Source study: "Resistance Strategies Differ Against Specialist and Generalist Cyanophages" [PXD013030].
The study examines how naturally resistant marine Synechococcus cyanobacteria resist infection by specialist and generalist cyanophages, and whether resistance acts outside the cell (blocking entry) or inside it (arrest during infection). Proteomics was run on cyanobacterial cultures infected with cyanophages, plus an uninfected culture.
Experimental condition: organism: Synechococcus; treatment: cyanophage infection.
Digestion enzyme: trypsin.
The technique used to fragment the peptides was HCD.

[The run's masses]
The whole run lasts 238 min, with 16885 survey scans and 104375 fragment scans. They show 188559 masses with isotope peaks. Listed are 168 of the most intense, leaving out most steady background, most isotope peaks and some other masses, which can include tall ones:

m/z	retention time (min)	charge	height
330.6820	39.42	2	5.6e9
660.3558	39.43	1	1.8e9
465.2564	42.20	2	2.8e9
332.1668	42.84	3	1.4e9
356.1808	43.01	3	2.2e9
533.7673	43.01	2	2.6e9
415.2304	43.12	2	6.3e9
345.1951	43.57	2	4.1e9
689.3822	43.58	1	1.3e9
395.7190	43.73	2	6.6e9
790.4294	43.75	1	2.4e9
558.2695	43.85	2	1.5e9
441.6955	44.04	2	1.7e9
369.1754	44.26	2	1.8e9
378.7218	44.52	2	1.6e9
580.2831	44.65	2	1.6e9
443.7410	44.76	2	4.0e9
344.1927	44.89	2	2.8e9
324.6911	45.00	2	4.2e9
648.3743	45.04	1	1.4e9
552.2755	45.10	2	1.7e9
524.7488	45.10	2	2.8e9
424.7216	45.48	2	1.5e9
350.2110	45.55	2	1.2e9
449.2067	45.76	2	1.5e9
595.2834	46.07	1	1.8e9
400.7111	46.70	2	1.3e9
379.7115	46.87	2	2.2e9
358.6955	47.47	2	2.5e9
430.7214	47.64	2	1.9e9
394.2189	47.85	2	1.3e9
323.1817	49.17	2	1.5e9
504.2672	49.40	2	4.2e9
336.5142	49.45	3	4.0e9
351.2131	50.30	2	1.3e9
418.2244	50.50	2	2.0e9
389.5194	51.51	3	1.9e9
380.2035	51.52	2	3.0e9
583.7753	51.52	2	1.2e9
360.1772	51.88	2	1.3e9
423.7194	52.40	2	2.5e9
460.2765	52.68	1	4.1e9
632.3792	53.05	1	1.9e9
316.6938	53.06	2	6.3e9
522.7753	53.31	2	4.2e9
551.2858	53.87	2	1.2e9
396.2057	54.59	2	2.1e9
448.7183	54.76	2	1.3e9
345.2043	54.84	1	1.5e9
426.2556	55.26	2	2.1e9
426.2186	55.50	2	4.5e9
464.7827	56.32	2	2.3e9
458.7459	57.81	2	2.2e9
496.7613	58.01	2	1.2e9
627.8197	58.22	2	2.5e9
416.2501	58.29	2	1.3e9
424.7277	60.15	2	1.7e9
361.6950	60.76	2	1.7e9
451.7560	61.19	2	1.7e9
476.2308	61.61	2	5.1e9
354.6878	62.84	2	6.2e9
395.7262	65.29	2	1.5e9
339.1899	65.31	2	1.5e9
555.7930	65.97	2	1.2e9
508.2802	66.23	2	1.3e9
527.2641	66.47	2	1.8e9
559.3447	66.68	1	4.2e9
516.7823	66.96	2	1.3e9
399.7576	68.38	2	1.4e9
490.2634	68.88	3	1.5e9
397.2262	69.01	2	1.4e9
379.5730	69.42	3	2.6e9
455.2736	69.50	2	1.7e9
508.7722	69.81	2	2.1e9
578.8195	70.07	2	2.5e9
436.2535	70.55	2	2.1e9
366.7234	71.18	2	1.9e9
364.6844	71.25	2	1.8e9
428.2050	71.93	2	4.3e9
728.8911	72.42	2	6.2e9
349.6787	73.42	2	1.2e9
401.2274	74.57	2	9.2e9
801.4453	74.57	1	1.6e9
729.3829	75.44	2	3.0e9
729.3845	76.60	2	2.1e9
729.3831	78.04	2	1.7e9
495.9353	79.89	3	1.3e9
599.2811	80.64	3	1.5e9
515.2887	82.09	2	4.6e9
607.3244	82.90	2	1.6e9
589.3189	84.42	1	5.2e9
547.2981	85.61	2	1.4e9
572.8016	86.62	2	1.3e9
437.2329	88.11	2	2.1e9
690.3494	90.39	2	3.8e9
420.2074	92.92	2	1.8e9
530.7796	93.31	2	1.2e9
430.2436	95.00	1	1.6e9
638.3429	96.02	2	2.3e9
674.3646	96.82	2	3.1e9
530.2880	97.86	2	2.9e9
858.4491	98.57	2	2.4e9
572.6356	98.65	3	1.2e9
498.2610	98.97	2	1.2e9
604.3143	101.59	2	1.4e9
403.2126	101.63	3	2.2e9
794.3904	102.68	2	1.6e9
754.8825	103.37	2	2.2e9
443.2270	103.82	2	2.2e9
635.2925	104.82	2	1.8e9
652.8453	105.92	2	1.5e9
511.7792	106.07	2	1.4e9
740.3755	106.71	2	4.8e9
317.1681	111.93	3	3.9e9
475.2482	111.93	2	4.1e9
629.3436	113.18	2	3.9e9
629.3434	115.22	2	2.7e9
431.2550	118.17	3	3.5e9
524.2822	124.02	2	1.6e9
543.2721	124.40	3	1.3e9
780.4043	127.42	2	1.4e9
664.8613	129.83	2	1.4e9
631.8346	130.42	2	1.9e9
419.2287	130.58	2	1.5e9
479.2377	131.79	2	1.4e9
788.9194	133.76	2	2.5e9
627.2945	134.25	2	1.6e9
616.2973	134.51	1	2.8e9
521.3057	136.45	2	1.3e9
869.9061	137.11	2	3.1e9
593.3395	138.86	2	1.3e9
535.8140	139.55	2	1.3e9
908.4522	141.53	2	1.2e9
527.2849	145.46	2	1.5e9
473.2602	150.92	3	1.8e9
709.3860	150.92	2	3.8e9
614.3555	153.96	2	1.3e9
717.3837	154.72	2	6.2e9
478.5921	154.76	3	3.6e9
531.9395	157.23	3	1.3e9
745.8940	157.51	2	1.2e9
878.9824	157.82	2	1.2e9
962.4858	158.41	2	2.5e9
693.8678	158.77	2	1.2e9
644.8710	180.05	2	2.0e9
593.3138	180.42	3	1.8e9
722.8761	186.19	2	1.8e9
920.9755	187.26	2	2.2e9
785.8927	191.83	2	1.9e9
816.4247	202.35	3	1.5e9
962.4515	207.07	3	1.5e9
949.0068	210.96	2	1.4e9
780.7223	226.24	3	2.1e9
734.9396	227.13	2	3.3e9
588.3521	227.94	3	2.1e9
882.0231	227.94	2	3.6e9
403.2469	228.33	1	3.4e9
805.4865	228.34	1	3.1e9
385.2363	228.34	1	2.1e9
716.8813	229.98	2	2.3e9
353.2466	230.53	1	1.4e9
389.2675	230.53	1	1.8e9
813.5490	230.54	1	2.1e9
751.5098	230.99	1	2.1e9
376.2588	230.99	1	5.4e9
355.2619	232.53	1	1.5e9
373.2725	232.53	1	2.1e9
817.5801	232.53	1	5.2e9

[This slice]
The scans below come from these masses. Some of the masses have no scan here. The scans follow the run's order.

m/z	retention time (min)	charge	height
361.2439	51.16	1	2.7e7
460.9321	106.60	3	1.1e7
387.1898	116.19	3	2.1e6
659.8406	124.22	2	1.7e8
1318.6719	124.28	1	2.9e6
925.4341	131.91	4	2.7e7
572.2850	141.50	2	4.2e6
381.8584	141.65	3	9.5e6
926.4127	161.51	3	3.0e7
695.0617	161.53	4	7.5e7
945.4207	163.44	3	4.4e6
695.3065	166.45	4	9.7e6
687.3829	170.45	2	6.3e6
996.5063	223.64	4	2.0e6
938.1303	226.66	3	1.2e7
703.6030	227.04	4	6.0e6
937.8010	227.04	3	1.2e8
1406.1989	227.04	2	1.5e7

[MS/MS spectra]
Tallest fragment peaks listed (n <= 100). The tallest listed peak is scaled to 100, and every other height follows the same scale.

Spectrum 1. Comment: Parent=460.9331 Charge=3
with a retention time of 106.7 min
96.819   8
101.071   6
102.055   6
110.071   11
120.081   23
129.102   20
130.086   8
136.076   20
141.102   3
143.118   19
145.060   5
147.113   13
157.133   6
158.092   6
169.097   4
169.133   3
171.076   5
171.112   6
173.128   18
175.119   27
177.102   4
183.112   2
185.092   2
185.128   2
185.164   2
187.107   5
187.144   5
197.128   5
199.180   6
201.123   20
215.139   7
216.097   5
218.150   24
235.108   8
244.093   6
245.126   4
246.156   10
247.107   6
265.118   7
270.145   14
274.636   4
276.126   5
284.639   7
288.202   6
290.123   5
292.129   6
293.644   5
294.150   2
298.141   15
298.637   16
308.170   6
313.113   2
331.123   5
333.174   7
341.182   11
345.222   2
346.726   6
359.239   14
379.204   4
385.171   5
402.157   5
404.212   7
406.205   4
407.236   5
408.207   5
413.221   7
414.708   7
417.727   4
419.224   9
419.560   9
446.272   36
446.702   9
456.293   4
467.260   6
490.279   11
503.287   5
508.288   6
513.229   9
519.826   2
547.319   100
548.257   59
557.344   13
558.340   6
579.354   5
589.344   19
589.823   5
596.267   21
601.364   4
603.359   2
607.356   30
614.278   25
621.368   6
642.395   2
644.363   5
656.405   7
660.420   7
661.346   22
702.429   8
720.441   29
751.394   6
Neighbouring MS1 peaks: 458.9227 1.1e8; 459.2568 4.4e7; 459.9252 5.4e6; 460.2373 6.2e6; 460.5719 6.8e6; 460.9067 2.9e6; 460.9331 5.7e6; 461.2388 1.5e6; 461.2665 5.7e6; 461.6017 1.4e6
Peak identities: 147.113 y1 | 218.150 y2 | 333.174 y3 | 404.212 y4 | 548.257 y6 | 274.636 y6++ | 661.346 y7 | 171.112 b2 | 308.170 b3 | 407.236 b4 | 508.288 b5 | 607.356 b6 | 720.441 b7 | 129.102 y1-H2O | 130.086 y1-NH3 | 201.123 y2-NH3 | 379.204 y8-NH3++ | 490.279 b5-H2O | 589.344 b6-H2O | 702.429 b7-H2O | 143.118 a2 | 216.097 int(SGA) | 244.093 int(GAD) | 331.123 int(SGAD) | 110.071 H immonium
Possible peptides: {"LGHVTVLLSGADAK": "very high, 99%"}

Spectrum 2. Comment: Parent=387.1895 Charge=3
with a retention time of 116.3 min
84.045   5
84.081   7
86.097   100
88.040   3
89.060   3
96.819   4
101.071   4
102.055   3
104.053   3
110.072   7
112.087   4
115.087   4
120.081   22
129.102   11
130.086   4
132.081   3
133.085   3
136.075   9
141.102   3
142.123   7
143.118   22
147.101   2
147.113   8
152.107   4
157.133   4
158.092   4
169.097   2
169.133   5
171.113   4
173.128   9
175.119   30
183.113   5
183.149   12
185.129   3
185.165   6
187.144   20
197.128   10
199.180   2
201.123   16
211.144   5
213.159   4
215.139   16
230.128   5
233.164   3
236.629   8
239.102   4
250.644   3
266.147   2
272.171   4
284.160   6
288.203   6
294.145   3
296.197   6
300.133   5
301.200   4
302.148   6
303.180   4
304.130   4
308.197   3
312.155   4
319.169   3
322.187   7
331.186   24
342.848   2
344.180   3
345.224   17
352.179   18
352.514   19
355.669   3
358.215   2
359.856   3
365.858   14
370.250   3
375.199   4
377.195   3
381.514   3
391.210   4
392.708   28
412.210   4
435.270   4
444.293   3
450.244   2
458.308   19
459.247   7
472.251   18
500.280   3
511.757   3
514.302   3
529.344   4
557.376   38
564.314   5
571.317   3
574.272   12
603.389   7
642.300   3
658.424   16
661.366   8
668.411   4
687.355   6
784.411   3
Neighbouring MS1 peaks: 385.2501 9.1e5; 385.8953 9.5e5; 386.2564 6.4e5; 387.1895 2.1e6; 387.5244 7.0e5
Peak identities: 175.119 y1 | 322.187 y2 | 459.247 y3 | 230.128 y3++ | 574.272 y4 | 687.355 y5 | 344.180 y5++ | 784.411 y6 | 392.708 y6++ | 158.092 y1-NH3 | 312.155 b3-CH4SO | 365.858 precursor-CH4SO+++ | 381.514 precursor-NH3+++ | 86.097 L/I immonium | 88.040 D immonium | 104.053 M immonium | 110.072 H immonium | 112.087 R-NH3 immonium | 120.081 F immonium
Possible peptides: {"M[+15.9949]DLPIDHFR": "very high, 99%"}

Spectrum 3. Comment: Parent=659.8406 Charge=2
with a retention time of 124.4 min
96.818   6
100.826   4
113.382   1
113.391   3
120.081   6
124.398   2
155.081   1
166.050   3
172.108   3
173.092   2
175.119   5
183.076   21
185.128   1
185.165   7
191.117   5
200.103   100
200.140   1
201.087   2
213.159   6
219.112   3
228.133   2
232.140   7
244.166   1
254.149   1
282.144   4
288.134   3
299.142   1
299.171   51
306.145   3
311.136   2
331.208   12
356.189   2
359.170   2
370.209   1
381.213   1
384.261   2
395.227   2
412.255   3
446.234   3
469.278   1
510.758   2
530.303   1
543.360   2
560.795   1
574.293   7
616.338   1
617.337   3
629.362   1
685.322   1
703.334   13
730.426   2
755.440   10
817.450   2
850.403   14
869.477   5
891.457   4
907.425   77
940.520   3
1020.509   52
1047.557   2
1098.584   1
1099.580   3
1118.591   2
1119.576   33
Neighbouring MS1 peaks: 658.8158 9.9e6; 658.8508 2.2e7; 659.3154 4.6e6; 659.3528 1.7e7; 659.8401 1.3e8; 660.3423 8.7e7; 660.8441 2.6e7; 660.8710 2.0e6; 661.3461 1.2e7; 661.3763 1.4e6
Peak identities: 175.119 y1 | 232.140 y2 | 331.208 y3 | 446.234 y4 | 574.293 y5 | 703.334 y6 | 850.403 y7 | 907.425 y8 | 1020.509 y9 | 510.758 y9++ | 1119.576 y10 | 200.103 b2 | 299.171 b3 | 412.255 b4 | 469.278 b5 | 616.338 b6 | 685.322 y6-H2O | 183.076 b2-NH3 | 282.144 b3-NH3 | 395.227 b4-NH3 | 172.108 a2 | 384.261 a4 | 185.165 int(VL-CO) | 200.140 int(QV-CO) | 213.159 int(VL) | 228.133 int(QV) | 120.081 F immonium
Possible peptides: {"AQVLGFEQDVGR": "very high, 99%"}
Likely co-fragmented peptide: AFSAANPDAALIR, charge 2, m/z 658.85; its peaks: 219.112 b2 | 306.145 b3 | 543.360 y5 | 755.440 y7 | 869.477 y8 | 940.520 y9 | 1098.584 y11

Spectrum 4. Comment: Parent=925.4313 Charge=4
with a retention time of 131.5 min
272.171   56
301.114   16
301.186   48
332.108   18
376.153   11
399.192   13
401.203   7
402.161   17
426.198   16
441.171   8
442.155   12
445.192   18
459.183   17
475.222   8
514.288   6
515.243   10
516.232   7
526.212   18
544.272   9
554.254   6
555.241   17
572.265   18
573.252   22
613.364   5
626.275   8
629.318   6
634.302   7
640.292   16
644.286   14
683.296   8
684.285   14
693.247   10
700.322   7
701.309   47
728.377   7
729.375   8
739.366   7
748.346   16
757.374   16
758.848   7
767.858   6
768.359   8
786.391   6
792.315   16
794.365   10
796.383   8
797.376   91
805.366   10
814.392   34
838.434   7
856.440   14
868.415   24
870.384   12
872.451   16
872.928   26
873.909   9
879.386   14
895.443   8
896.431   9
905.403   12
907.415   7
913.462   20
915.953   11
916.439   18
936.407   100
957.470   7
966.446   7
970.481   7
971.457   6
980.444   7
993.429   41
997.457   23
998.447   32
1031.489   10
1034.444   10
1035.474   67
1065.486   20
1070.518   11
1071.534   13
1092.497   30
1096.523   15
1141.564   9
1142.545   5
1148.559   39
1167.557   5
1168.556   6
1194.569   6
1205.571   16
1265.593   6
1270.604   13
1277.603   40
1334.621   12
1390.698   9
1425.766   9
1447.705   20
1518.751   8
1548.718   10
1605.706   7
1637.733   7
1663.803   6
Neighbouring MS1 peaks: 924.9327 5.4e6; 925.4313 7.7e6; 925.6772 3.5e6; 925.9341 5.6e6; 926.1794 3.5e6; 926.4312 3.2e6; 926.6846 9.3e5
Peak identities: 272.171 y2 | 700.322 y6 | 797.376 y7 | 399.192 y7++ | 868.415 y8 | 997.457 y9 | 1096.523 y10 | 1167.557 y11 | 1031.489 y20++ | 332.108 b3 | 445.192 b4 | 573.252 b5 | 870.384 b8 | 998.447 b9 | 1637.733 b15 | 683.296 y6-NH3 | 426.198 y8-NH3++ | 555.241 b5-H2O | 401.203 int(TAVE) | 526.212 int(PPESD) | 640.292 int(PPTTDQ) | 1168.556 y11 M+1
Possible peptides: {"SDELQPAEQPPTTDQPPVADEANTAVEAPPESDPR": "high, 85%"}

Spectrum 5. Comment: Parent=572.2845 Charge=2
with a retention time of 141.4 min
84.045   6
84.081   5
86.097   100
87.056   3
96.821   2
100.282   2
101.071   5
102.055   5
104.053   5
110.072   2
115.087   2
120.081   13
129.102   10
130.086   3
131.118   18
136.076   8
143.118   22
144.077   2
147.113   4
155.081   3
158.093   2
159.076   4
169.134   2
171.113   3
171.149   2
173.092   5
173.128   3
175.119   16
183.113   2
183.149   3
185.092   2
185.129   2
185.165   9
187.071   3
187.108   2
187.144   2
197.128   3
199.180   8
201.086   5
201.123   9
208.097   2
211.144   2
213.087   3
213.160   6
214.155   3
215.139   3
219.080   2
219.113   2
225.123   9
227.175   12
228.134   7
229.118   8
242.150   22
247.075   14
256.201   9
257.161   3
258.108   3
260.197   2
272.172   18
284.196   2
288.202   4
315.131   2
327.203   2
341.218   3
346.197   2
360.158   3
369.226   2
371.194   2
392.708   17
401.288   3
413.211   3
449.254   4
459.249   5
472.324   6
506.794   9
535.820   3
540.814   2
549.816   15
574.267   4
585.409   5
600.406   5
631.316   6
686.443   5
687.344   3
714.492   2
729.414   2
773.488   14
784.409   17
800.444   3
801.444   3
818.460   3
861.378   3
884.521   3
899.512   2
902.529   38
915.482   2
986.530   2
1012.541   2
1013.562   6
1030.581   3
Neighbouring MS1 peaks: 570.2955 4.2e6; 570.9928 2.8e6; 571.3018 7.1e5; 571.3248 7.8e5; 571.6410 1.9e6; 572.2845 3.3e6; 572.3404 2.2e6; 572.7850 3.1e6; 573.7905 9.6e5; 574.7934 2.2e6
Against scan 2, the neutral mass is about 15.99 Da lighter. Recurring here: scan 2's y1, y3, y4, y5, y6 and y6++.
Peak identities: 175.119 y1 | 459.249 y3 | 574.267 y4 | 687.344 y5 | 784.409 y6 | 392.708 y6++ | 449.254 y7++ | 1012.541 y8 | 247.075 b2 | 360.158 b3 | 158.093 y1-NH3 | 219.080 a2 | 86.097 L/I immonium | 104.053 M immonium | 110.072 H immonium | 120.081 F immonium
Possible peptides: {"MDLPIDHFR": "very high, 99%"}

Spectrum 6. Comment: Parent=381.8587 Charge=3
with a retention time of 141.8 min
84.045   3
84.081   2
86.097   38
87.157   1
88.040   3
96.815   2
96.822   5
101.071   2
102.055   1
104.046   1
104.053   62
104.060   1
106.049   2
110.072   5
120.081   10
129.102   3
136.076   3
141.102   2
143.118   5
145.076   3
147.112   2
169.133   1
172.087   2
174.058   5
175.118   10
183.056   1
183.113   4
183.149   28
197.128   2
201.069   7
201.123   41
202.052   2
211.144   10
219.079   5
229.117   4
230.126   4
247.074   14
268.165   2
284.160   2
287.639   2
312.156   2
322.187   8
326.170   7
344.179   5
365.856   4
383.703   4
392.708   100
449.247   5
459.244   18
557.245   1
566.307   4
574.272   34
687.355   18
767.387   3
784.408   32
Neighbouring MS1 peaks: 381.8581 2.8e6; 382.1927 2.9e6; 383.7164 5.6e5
Same neutral mass as scan 5, at another charge and at about the same time. The peaks in common include scan 5's b2, y1, y3, y4, y5, y6, y6++ and y7++.
Peak identities: 175.118 y1 | 322.187 y2 | 459.244 y3 | 230.126 y3++ | 574.272 y4 | 287.639 y4++ | 687.355 y5 | 344.179 y5++ | 784.408 y6 | 392.708 y6++ | 449.247 y7++ | 247.074 b2 | 557.245 y4-NH3 | 767.387 y6-NH3 | 383.703 y6-H2O++ | 219.079 a2 | 183.149 int(LP-CO) | 201.123 int(DL-CO) | 211.144 int(LP) | 229.117 int(DL) | 326.170 int(DLP) | 86.097 L/I immonium | 88.040 D immonium | 104.053 M immonium | 110.072 H immonium | 120.081 F immonium
Possible peptides: {"MDLPIDHFR": "very high, 99%"}

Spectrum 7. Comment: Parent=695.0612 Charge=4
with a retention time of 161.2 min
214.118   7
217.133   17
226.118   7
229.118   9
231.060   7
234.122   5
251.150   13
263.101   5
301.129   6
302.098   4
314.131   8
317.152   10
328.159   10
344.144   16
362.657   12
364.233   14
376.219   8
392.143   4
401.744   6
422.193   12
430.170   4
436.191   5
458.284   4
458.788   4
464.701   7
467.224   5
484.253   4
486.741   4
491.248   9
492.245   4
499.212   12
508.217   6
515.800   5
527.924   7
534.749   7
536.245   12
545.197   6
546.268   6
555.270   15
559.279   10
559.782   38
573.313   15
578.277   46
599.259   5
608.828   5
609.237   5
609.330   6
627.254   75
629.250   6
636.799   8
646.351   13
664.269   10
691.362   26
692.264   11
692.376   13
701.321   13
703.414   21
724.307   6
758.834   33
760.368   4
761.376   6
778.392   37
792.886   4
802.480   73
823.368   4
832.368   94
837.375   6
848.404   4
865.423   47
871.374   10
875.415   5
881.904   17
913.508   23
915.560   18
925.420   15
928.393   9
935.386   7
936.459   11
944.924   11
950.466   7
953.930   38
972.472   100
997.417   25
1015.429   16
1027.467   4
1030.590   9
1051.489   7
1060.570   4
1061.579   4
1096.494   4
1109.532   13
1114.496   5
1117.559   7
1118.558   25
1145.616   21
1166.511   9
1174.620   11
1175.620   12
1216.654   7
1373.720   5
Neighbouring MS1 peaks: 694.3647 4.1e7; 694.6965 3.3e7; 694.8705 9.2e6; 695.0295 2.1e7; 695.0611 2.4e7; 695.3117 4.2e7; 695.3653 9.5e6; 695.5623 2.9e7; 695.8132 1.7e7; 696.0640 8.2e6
Peak identities: 646.351 y6 | 761.376 y7 | 875.415 y8 | 972.472 y9 | 486.741 y9++ | 1109.532 y10 | 555.270 y10++ | 636.799 y11++ | 701.321 y12++ | 758.834 y13++ | 832.368 y14++ | 881.904 y15++ | 925.420 y16++ | 953.930 y17++ | 1027.467 y18++ | 251.150 b2 | 467.224 b4 | 627.254 b5 | 314.131 b5++ | 724.307 b6 | 362.657 b6++ | 871.374 b7 | 436.191 b7++ | 928.393 b8 | 464.701 b8++ | 1015.429 b9 | 508.217 b9++ | 1114.496 b10 | 546.268 y10-H2O++ | 823.368 y14-H2O++ | 944.924 y17-H2O++ | 997.417 b9-H2O | 499.212 b9-H2O++ | 1096.494 b10-H2O | 599.259 a5 | 263.101 int(FD) | 301.129 int(YH) | 392.143 int(FDE) | 430.170 int(EYH) | 545.197 int(DEYH)
Possible peptides: {"LHSEC[+57.0215]PFGSVFDEYHPNDSAALER": "very high, 99%"}
Likely co-fragmented peptide: LLHPELVIDDASSLSDTQK, charge 3, m/z 694.37; its peaks: 364.233 b3 | 376.219 y3 | 491.248 y4 | 578.277 y5 | 691.362 y6 | 703.414 b6 | 778.392 y7 | 802.480 b7 | 865.423 y8 | 915.560 b8 | 936.459 y9 | 1030.590 b9 | 1051.489 y10 | 1145.616 b10 | 1166.511 y11 | 1216.654 b11

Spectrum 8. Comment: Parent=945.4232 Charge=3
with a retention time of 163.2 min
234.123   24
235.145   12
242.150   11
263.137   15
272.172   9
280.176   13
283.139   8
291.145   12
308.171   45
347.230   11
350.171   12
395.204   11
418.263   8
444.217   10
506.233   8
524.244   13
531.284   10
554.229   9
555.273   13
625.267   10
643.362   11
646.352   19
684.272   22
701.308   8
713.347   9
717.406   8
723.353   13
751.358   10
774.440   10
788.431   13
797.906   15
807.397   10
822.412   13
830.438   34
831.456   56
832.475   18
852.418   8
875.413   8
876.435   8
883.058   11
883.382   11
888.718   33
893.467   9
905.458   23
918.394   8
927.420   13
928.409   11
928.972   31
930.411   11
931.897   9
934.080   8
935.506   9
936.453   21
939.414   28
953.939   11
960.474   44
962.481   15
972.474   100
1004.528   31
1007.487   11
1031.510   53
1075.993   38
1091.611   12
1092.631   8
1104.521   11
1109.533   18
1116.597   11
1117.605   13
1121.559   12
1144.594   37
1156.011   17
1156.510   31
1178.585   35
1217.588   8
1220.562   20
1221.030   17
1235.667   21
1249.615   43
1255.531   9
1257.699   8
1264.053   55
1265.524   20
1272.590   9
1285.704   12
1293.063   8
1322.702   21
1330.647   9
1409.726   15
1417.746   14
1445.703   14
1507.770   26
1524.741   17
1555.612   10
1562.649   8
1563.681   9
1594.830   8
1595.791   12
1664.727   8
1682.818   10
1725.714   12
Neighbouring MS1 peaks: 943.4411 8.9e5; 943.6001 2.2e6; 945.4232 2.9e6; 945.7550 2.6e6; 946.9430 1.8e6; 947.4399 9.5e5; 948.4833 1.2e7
Peak identities: 646.352 y6 | 875.413 y8 | 972.474 y9 | 1109.533 y10 | 555.273 y10++ | 1272.590 y11 | 953.939 y17++ | 1075.993 y19++ | 1156.011 y20++ | 1264.053 y22++ | 308.171 b2 | 395.204 b3 | 524.244 b4 | 684.272 b5 | 928.409 b7 | 1562.649 b13 | 1725.714 b14 | 931.897 b15++ | 1255.531 y22-NH3++ | 506.233 b4-H2O | 280.176 a2 | 939.414 precursor-H2O+++ | 1156.510 y20++ M+1
Possible peptides: {"LH[+57.0215]SEC[+57.0215]PFGSVFDEYHPNDSAALER": "very low, 30%", "[+57.0215]-LHSEC[+57.0215]PFGSVFDEYHPNDSAALER": "very low, 10%"}
The fragments leave the site open.

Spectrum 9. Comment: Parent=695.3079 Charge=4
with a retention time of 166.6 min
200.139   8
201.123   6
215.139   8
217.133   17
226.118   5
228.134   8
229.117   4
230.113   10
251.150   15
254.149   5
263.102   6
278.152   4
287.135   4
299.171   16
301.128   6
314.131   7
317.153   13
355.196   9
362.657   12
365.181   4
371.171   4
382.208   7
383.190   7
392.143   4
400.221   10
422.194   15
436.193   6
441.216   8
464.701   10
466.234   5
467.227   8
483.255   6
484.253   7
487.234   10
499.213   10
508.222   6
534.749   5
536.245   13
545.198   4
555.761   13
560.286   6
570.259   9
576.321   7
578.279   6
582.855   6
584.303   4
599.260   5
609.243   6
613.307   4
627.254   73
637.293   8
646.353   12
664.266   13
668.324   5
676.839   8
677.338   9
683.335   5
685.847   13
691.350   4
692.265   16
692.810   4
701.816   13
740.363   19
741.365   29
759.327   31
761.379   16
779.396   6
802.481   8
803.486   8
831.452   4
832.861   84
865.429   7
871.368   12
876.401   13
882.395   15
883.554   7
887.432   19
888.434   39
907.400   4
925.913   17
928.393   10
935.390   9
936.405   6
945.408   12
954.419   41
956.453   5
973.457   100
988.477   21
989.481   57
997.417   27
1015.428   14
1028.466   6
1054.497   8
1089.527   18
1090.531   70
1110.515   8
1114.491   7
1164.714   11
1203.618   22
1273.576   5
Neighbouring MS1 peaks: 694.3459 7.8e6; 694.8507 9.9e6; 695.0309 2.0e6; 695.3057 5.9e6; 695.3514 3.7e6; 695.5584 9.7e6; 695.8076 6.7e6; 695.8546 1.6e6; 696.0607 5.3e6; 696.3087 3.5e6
Against scan 7, the neutral mass is about 0.99 Da heavier. The peaks in common include scan 7's b7++, b8, b8++, b9, b9++, b10, y6 and y7. Shifted by that mass, divided by the ion's charge: that scan's y8 to 876.401, y9 to 973.457, y9++ to 487.234, y10 to 1110.515, y10++ to 555.761.
Peak identities: 646.353 y6 | 761.379 y7 | 876.401 y8 | 973.457 y9 | 487.234 y9++ | 1110.515 y10 | 555.761 y10++ | 1273.576 y11 | 637.293 y11++ | 701.816 y12++ | 759.327 y13++ | 832.861 y14++ | 882.395 y15++ | 925.913 y16++ | 954.419 y17++ | 251.150 b2 | 467.227 b4 | 627.254 b5 | 314.131 b5++ | 362.657 b6++ | 871.368 b7 | 436.193 b7++ | 928.393 b8 | 464.701 b8++ | 1015.428 b9 | 508.222 b9++ | 1114.491 b10 | 287.135 y2-NH3 | 400.221 y3-NH3 | 692.810 y12-H2O++ | 945.408 y17-H2O++ | 609.243 b5-H2O | 997.417 b9-H2O | 499.213 b9-H2O++ | 599.260 a5 | 230.113 int(SAA) | 263.102 int(FD) | 301.128 int(YH) | 392.143 int(FDE) | 545.198 int(DEYH)
Possible peptides: {"LHSEC[+57.0215]PFGSVFDEYHPN[+0.9840]DSAALER": "very high, 99%"}

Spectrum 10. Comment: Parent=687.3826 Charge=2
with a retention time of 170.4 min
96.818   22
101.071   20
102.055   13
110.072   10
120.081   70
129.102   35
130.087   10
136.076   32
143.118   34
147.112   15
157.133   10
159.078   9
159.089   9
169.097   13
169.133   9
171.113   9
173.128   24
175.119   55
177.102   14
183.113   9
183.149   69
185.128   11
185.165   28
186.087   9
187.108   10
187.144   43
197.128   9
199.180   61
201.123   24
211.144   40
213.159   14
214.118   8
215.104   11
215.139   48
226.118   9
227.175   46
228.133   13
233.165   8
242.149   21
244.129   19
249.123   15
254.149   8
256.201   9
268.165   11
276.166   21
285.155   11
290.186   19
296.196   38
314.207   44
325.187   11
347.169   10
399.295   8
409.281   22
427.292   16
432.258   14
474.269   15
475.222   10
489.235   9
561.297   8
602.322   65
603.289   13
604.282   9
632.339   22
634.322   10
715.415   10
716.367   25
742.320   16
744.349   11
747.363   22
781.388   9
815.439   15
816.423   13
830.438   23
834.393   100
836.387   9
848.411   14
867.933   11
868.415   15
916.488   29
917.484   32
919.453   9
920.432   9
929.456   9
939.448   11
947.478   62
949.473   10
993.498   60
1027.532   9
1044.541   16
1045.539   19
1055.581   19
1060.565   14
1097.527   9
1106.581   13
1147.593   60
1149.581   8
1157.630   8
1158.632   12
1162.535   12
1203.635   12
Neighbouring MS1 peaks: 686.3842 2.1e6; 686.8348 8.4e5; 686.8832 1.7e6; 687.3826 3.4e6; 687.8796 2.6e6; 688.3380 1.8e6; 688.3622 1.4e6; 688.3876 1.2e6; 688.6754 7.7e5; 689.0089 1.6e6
Peak identities: 175.119 y1 | 276.166 y2 | 432.258 y4 | 561.297 y5 | 632.339 y6 | 747.363 y7 | 834.393 y8 | 947.478 y9 | 1060.565 y10 | 1147.593 y11 | 227.175 b2 | 314.207 b3 | 427.292 b4 | 296.196 b3-H2O | 409.281 b4-H2O | 199.180 a2 | 399.295 a4 | 102.055 E immonium
Possible peptides: {"LLSLLSDAEGVTR": "very high, 99%"}

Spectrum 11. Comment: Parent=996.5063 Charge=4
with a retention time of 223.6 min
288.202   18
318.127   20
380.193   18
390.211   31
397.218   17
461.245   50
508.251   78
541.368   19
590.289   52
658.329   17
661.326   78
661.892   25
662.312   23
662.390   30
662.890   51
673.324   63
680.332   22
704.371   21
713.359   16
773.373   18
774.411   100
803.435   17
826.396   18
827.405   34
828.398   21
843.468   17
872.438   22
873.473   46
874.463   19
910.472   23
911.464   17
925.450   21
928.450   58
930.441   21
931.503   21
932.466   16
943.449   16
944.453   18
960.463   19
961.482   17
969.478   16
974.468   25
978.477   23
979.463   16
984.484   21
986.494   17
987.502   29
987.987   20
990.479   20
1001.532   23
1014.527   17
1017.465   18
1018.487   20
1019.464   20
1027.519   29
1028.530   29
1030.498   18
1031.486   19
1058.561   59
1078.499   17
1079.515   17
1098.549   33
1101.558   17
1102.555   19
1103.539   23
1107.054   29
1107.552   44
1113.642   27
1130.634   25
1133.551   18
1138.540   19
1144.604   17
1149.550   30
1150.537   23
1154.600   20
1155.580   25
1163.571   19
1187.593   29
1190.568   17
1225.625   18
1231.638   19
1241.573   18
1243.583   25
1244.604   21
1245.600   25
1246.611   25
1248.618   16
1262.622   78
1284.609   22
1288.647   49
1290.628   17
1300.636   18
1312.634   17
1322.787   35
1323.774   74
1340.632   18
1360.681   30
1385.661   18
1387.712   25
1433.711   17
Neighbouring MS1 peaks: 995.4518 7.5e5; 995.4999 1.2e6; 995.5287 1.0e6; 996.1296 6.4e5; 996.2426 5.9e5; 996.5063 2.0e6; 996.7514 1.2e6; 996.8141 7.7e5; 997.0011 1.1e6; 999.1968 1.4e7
Peak identities: 390.211 y3 | 461.245 y4 | 590.289 y5 | 661.326 y6 | 774.411 y7 | 873.473 y8 | 1001.532 y9 | 1058.561 y10 | 1187.593 y11 | 1288.647 y12 | 1387.712 y13 | 1107.054 y21++ | 1360.681 y26++ | 318.127 b2 | 658.329 b6 | 773.373 b7 | 872.438 b8 | 1149.550 b10 | 1262.622 b11 | 1098.549 y21-NH3++ | 1244.604 b11-H2O | 1245.600 b11-NH3 | 380.193 int(PPNA) | 508.251 int(PPNAQ) | 1107.552 y21++ M+1 | 1246.611 b11-NH3 M+1
Possible peptides: {"MWVLAGDVYNLPPNAQPVVQGDTEVTEGQVLAEASQR selected as M+1": "moderate, 80%", "MWVLAGDVYNLPPN[+0.9840]AQPVVQGDTEVTEGQVLAEASQR": "very low, 5%"}
Either deamidation, or the instrument picked a heavier isotope.

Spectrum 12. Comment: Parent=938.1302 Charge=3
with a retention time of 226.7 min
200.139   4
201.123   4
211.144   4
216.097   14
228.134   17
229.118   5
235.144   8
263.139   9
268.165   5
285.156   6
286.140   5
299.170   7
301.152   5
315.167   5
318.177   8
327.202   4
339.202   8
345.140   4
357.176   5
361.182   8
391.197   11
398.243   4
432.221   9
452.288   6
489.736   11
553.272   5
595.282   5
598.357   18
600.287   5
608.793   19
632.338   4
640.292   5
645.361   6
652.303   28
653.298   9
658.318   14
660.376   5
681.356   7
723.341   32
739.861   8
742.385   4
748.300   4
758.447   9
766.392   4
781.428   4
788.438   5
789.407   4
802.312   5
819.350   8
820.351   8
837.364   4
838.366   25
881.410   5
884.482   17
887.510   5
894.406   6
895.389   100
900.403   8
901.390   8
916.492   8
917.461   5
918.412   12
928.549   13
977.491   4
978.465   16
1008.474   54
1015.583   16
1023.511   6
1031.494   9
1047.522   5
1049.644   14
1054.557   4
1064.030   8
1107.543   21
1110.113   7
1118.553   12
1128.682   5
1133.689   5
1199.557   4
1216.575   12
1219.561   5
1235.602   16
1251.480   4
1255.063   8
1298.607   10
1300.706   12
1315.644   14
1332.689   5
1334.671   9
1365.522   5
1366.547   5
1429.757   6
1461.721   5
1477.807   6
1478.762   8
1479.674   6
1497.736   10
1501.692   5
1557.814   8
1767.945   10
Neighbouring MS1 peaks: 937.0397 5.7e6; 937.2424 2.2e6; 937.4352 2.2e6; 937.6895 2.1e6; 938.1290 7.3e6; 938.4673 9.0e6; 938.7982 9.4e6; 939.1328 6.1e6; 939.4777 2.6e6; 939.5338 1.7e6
Peak identities: 361.182 y3 | 432.221 y4 | 595.282 y5 | 652.303 y6 | 723.341 y7 | 838.366 y8 | 895.389 y9 | 1008.474 y10 | 1107.543 y11 | 1235.602 y12 | 1334.671 y13 | 1497.736 y14 | 216.097 b2 | 345.140 b3 | 748.300 b7 | 819.350 b8 | 918.412 b9 | 1031.494 b10 | 1216.575 b12 | 1315.644 b13 | 820.351 y8-H2O | 802.312 b8-NH3 | 900.403 b9-H2O | 901.390 b9-NH3 | 1199.557 b12-NH3 | 1298.607 b13-NH3 | 200.139 int(IN-CO) | 228.134 int(IN) | 235.144 int(VY-CO) | 263.139 int(VY) | 285.156 int(NAV) | 286.140 int(LGN[+0.9840]) | 299.170 int(QAV) | 301.152 int(TQA) | 327.202 int(VIN) | 357.176 int(LGN[+0.9840]A) | 391.197 int(YVQ)
Possible peptides: {"NTESSTQAVINAVYVQVLGN[+0.9840]AGYAGER": "very high, 99%"}

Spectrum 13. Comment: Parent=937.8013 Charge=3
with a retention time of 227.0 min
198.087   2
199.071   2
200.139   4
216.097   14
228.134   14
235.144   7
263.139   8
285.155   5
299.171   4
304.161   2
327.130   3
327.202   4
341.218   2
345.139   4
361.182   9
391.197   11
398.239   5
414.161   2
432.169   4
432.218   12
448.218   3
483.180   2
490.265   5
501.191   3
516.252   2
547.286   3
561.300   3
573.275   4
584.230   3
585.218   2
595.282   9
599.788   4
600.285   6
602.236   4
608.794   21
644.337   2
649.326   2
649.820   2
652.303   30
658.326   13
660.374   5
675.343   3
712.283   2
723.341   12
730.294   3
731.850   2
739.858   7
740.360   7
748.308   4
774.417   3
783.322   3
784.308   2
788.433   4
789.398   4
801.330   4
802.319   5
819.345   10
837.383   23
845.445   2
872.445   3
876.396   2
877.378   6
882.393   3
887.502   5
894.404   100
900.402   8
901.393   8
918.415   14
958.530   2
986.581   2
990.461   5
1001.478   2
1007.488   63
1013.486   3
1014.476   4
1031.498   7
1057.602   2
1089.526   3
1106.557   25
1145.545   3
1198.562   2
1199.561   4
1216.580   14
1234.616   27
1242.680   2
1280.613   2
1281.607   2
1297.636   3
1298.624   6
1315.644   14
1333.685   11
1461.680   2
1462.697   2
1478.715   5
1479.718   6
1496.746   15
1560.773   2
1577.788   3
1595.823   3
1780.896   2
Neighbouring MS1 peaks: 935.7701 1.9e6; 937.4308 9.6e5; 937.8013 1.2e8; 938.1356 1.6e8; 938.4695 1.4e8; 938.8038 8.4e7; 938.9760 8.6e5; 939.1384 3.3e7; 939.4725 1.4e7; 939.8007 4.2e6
Relative to scan 12, this peptide measures about 0.99 Da lighter. Shared peaks include scan 12's b10, b12, b13, y3, y4, y5, y6 and y7. Moved by the same mass: scan 12's y8 to 837.383, y9 to 894.404, y10 to 1007.488, y11 to 1106.557, y12 to 1234.616.
Peak identities: 304.161 y2 | 361.182 y3 | 432.218 y4 | 595.282 y5 | 652.303 y6 | 723.341 y7 | 837.383 y8 | 894.404 y9 | 1007.488 y10 | 1106.557 y11 | 1234.616 y12 | 1333.685 y13 | 1496.746 y14 | 1595.823 y15 | 1780.896 y17 | 216.097 b2 | 345.139 b3 | 432.169 b4 | 748.308 b7 | 819.345 b8 | 918.415 b9 | 1031.498 b10 | 1145.545 b11 | 1216.580 b12 | 1315.644 b13 | 1478.715 b14 | 1577.788 b15 | 876.396 y9-H2O | 877.378 y9-NH3 | 990.461 y10-NH3 | 1089.526 y11-NH3 | 1479.718 y14-NH3 | 740.360 y14-NH3++ | 198.087 b2-H2O | 199.071 b2-NH3 | 327.130 b3-H2O | 414.161 b4-H2O | 501.191 b5-H2O | 602.236 b6-H2O | 730.294 b7-H2O | 801.330 b8-H2O | 802.319 b8-NH3 | 900.402 b9-H2O | 901.393 b9-NH3 | 1013.486 b10-H2O | 1014.476 b10-NH3 | 1198.562 b12-H2O | 1199.561 b12-NH3 | 1297.636 b13-H2O | 1298.624 b13-NH3 | 1461.680 b14-NH3 | 200.139 int(IN-CO) | 228.134 int(IN) | 235.144 int(VY-CO) | 263.139 int(VY) | 285.155 int(NAV) | 299.171 int(QAV) | 327.202 int(VIN) | 341.218 int(QVL) | 391.197 int(YVQ) | 398.239 int(AVIN) | 448.218 int(NAVY) | 490.265 int(VYVQ)
Possible peptides: {"NTESSTQAVINAVYVQVLGNAGYAGER": "very high, 99%"}

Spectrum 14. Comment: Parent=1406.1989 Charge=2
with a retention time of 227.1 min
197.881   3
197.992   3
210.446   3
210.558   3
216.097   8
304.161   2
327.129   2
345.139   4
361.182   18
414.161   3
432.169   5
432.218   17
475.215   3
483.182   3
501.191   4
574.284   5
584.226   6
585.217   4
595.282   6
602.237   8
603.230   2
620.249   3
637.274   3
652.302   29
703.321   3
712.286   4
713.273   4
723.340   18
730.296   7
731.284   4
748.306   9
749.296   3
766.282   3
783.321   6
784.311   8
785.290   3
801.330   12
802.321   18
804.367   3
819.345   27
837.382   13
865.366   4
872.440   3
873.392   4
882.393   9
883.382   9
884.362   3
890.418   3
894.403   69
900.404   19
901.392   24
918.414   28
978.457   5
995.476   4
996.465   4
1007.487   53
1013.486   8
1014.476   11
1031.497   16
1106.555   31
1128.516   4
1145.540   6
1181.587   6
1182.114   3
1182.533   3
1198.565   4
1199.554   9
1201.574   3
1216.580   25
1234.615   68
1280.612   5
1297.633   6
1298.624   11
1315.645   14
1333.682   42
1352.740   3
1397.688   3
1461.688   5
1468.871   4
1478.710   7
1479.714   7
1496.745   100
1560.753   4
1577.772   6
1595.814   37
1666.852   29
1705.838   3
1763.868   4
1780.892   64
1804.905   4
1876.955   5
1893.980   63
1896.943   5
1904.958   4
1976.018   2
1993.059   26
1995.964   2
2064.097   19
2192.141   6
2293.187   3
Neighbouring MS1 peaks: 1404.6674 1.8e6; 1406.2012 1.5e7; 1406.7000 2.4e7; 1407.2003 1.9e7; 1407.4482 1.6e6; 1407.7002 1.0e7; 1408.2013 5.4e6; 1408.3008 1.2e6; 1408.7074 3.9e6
Same neutral mass as scan 13, at another charge and at about the same time. Shared peaks include that scan's y9, y10, y11, y12, y13, y14, y15 and y17.
Peak identities: 304.161 y2 | 361.182 y3 | 432.218 y4 | 595.282 y5 | 652.302 y6 | 723.340 y7 | 837.382 y8 | 894.403 y9 | 1007.487 y10 | 1106.555 y11 | 1234.615 y12 | 1333.682 y13 | 1496.745 y14 | 1595.814 y15 | 1666.852 y16 | 1780.892 y17 | 1893.980 y18 | 1993.059 y19 | 2064.097 y20 | 2192.141 y21 | 2293.187 y22 | 216.097 b2 | 345.139 b3 | 432.169 b4 | 620.249 b6 | 748.306 b7 | 819.345 b8 | 918.414 b9 | 1031.497 b10 | 1145.540 b11 | 1216.580 b12 | 1315.645 b13 | 1478.710 b14 | 1577.772 b15 | 1705.838 b16 | 1804.905 b17 | 1479.714 y14-NH3 | 1763.868 y17-NH3 | 1876.955 y18-NH3 | 1976.018 y19-NH3 | 327.129 b3-H2O | 414.161 b4-H2O | 501.191 b5-H2O | 602.237 b6-H2O | 603.230 b6-NH3 | 730.296 b7-H2O | 731.284 b7-NH3 | 801.330 b8-H2O | 802.321 b8-NH3 | 900.404 b9-H2O | 901.392 b9-NH3 | 1013.486 b10-H2O | 1014.476 b10-NH3 | 1128.516 b11-NH3 | 1198.565 b12-H2O | 1199.554 b12-NH3 | 1297.633 b13-H2O | 1298.624 b13-NH3 | 1461.688 b14-NH3 | 1560.753 b15-NH3 | 890.418 a9 | 1397.688 precursor-NH3++
Possible peptides: {"NTESSTQAVINAVYVQVLGNAGYAGER": "very high, 99%"}

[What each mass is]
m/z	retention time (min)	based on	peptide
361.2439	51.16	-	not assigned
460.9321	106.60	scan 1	LGHVTVLLSGADAK
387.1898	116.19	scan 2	M[+15.9949]DLPIDHFR
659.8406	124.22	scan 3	AQVLGFEQDVGR
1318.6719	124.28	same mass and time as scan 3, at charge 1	AQVLGFEQDVGR
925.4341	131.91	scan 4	SDELQPAEQPPTTDQPPVADEANTAVEAPPESDPR
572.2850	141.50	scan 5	MDLPIDHFR
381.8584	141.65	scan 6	MDLPIDHFR
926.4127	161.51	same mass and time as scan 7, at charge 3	LHSEC[+57.0215]PFGSVFDEYHPNDSAALER
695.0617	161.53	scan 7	LHSEC[+57.0215]PFGSVFDEYHPNDSAALER
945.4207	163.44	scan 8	LH[+57.0215]SEC[+57.0215]PFGSVFDEYHPNDSAALER (only a guess)
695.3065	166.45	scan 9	LHSEC[+57.0215]PFGSVFDEYHPN[+0.9840]DSAALER
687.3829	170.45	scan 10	LLSLLSDAEGVTR
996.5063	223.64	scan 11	MWVLAGDVYNLPPNAQPVVQGDTEVTEGQVLAEASQR selected as M+1 (uncertain)
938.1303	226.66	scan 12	NTESSTQAVINAVYVQVLGN[+0.9840]AGYAGER
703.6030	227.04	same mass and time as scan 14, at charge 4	NTESSTQAVINAVYVQVLGNAGYAGER
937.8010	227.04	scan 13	NTESSTQAVINAVYVQVLGNAGYAGER
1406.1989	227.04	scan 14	NTESSTQAVINAVYVQVLGNAGYAGER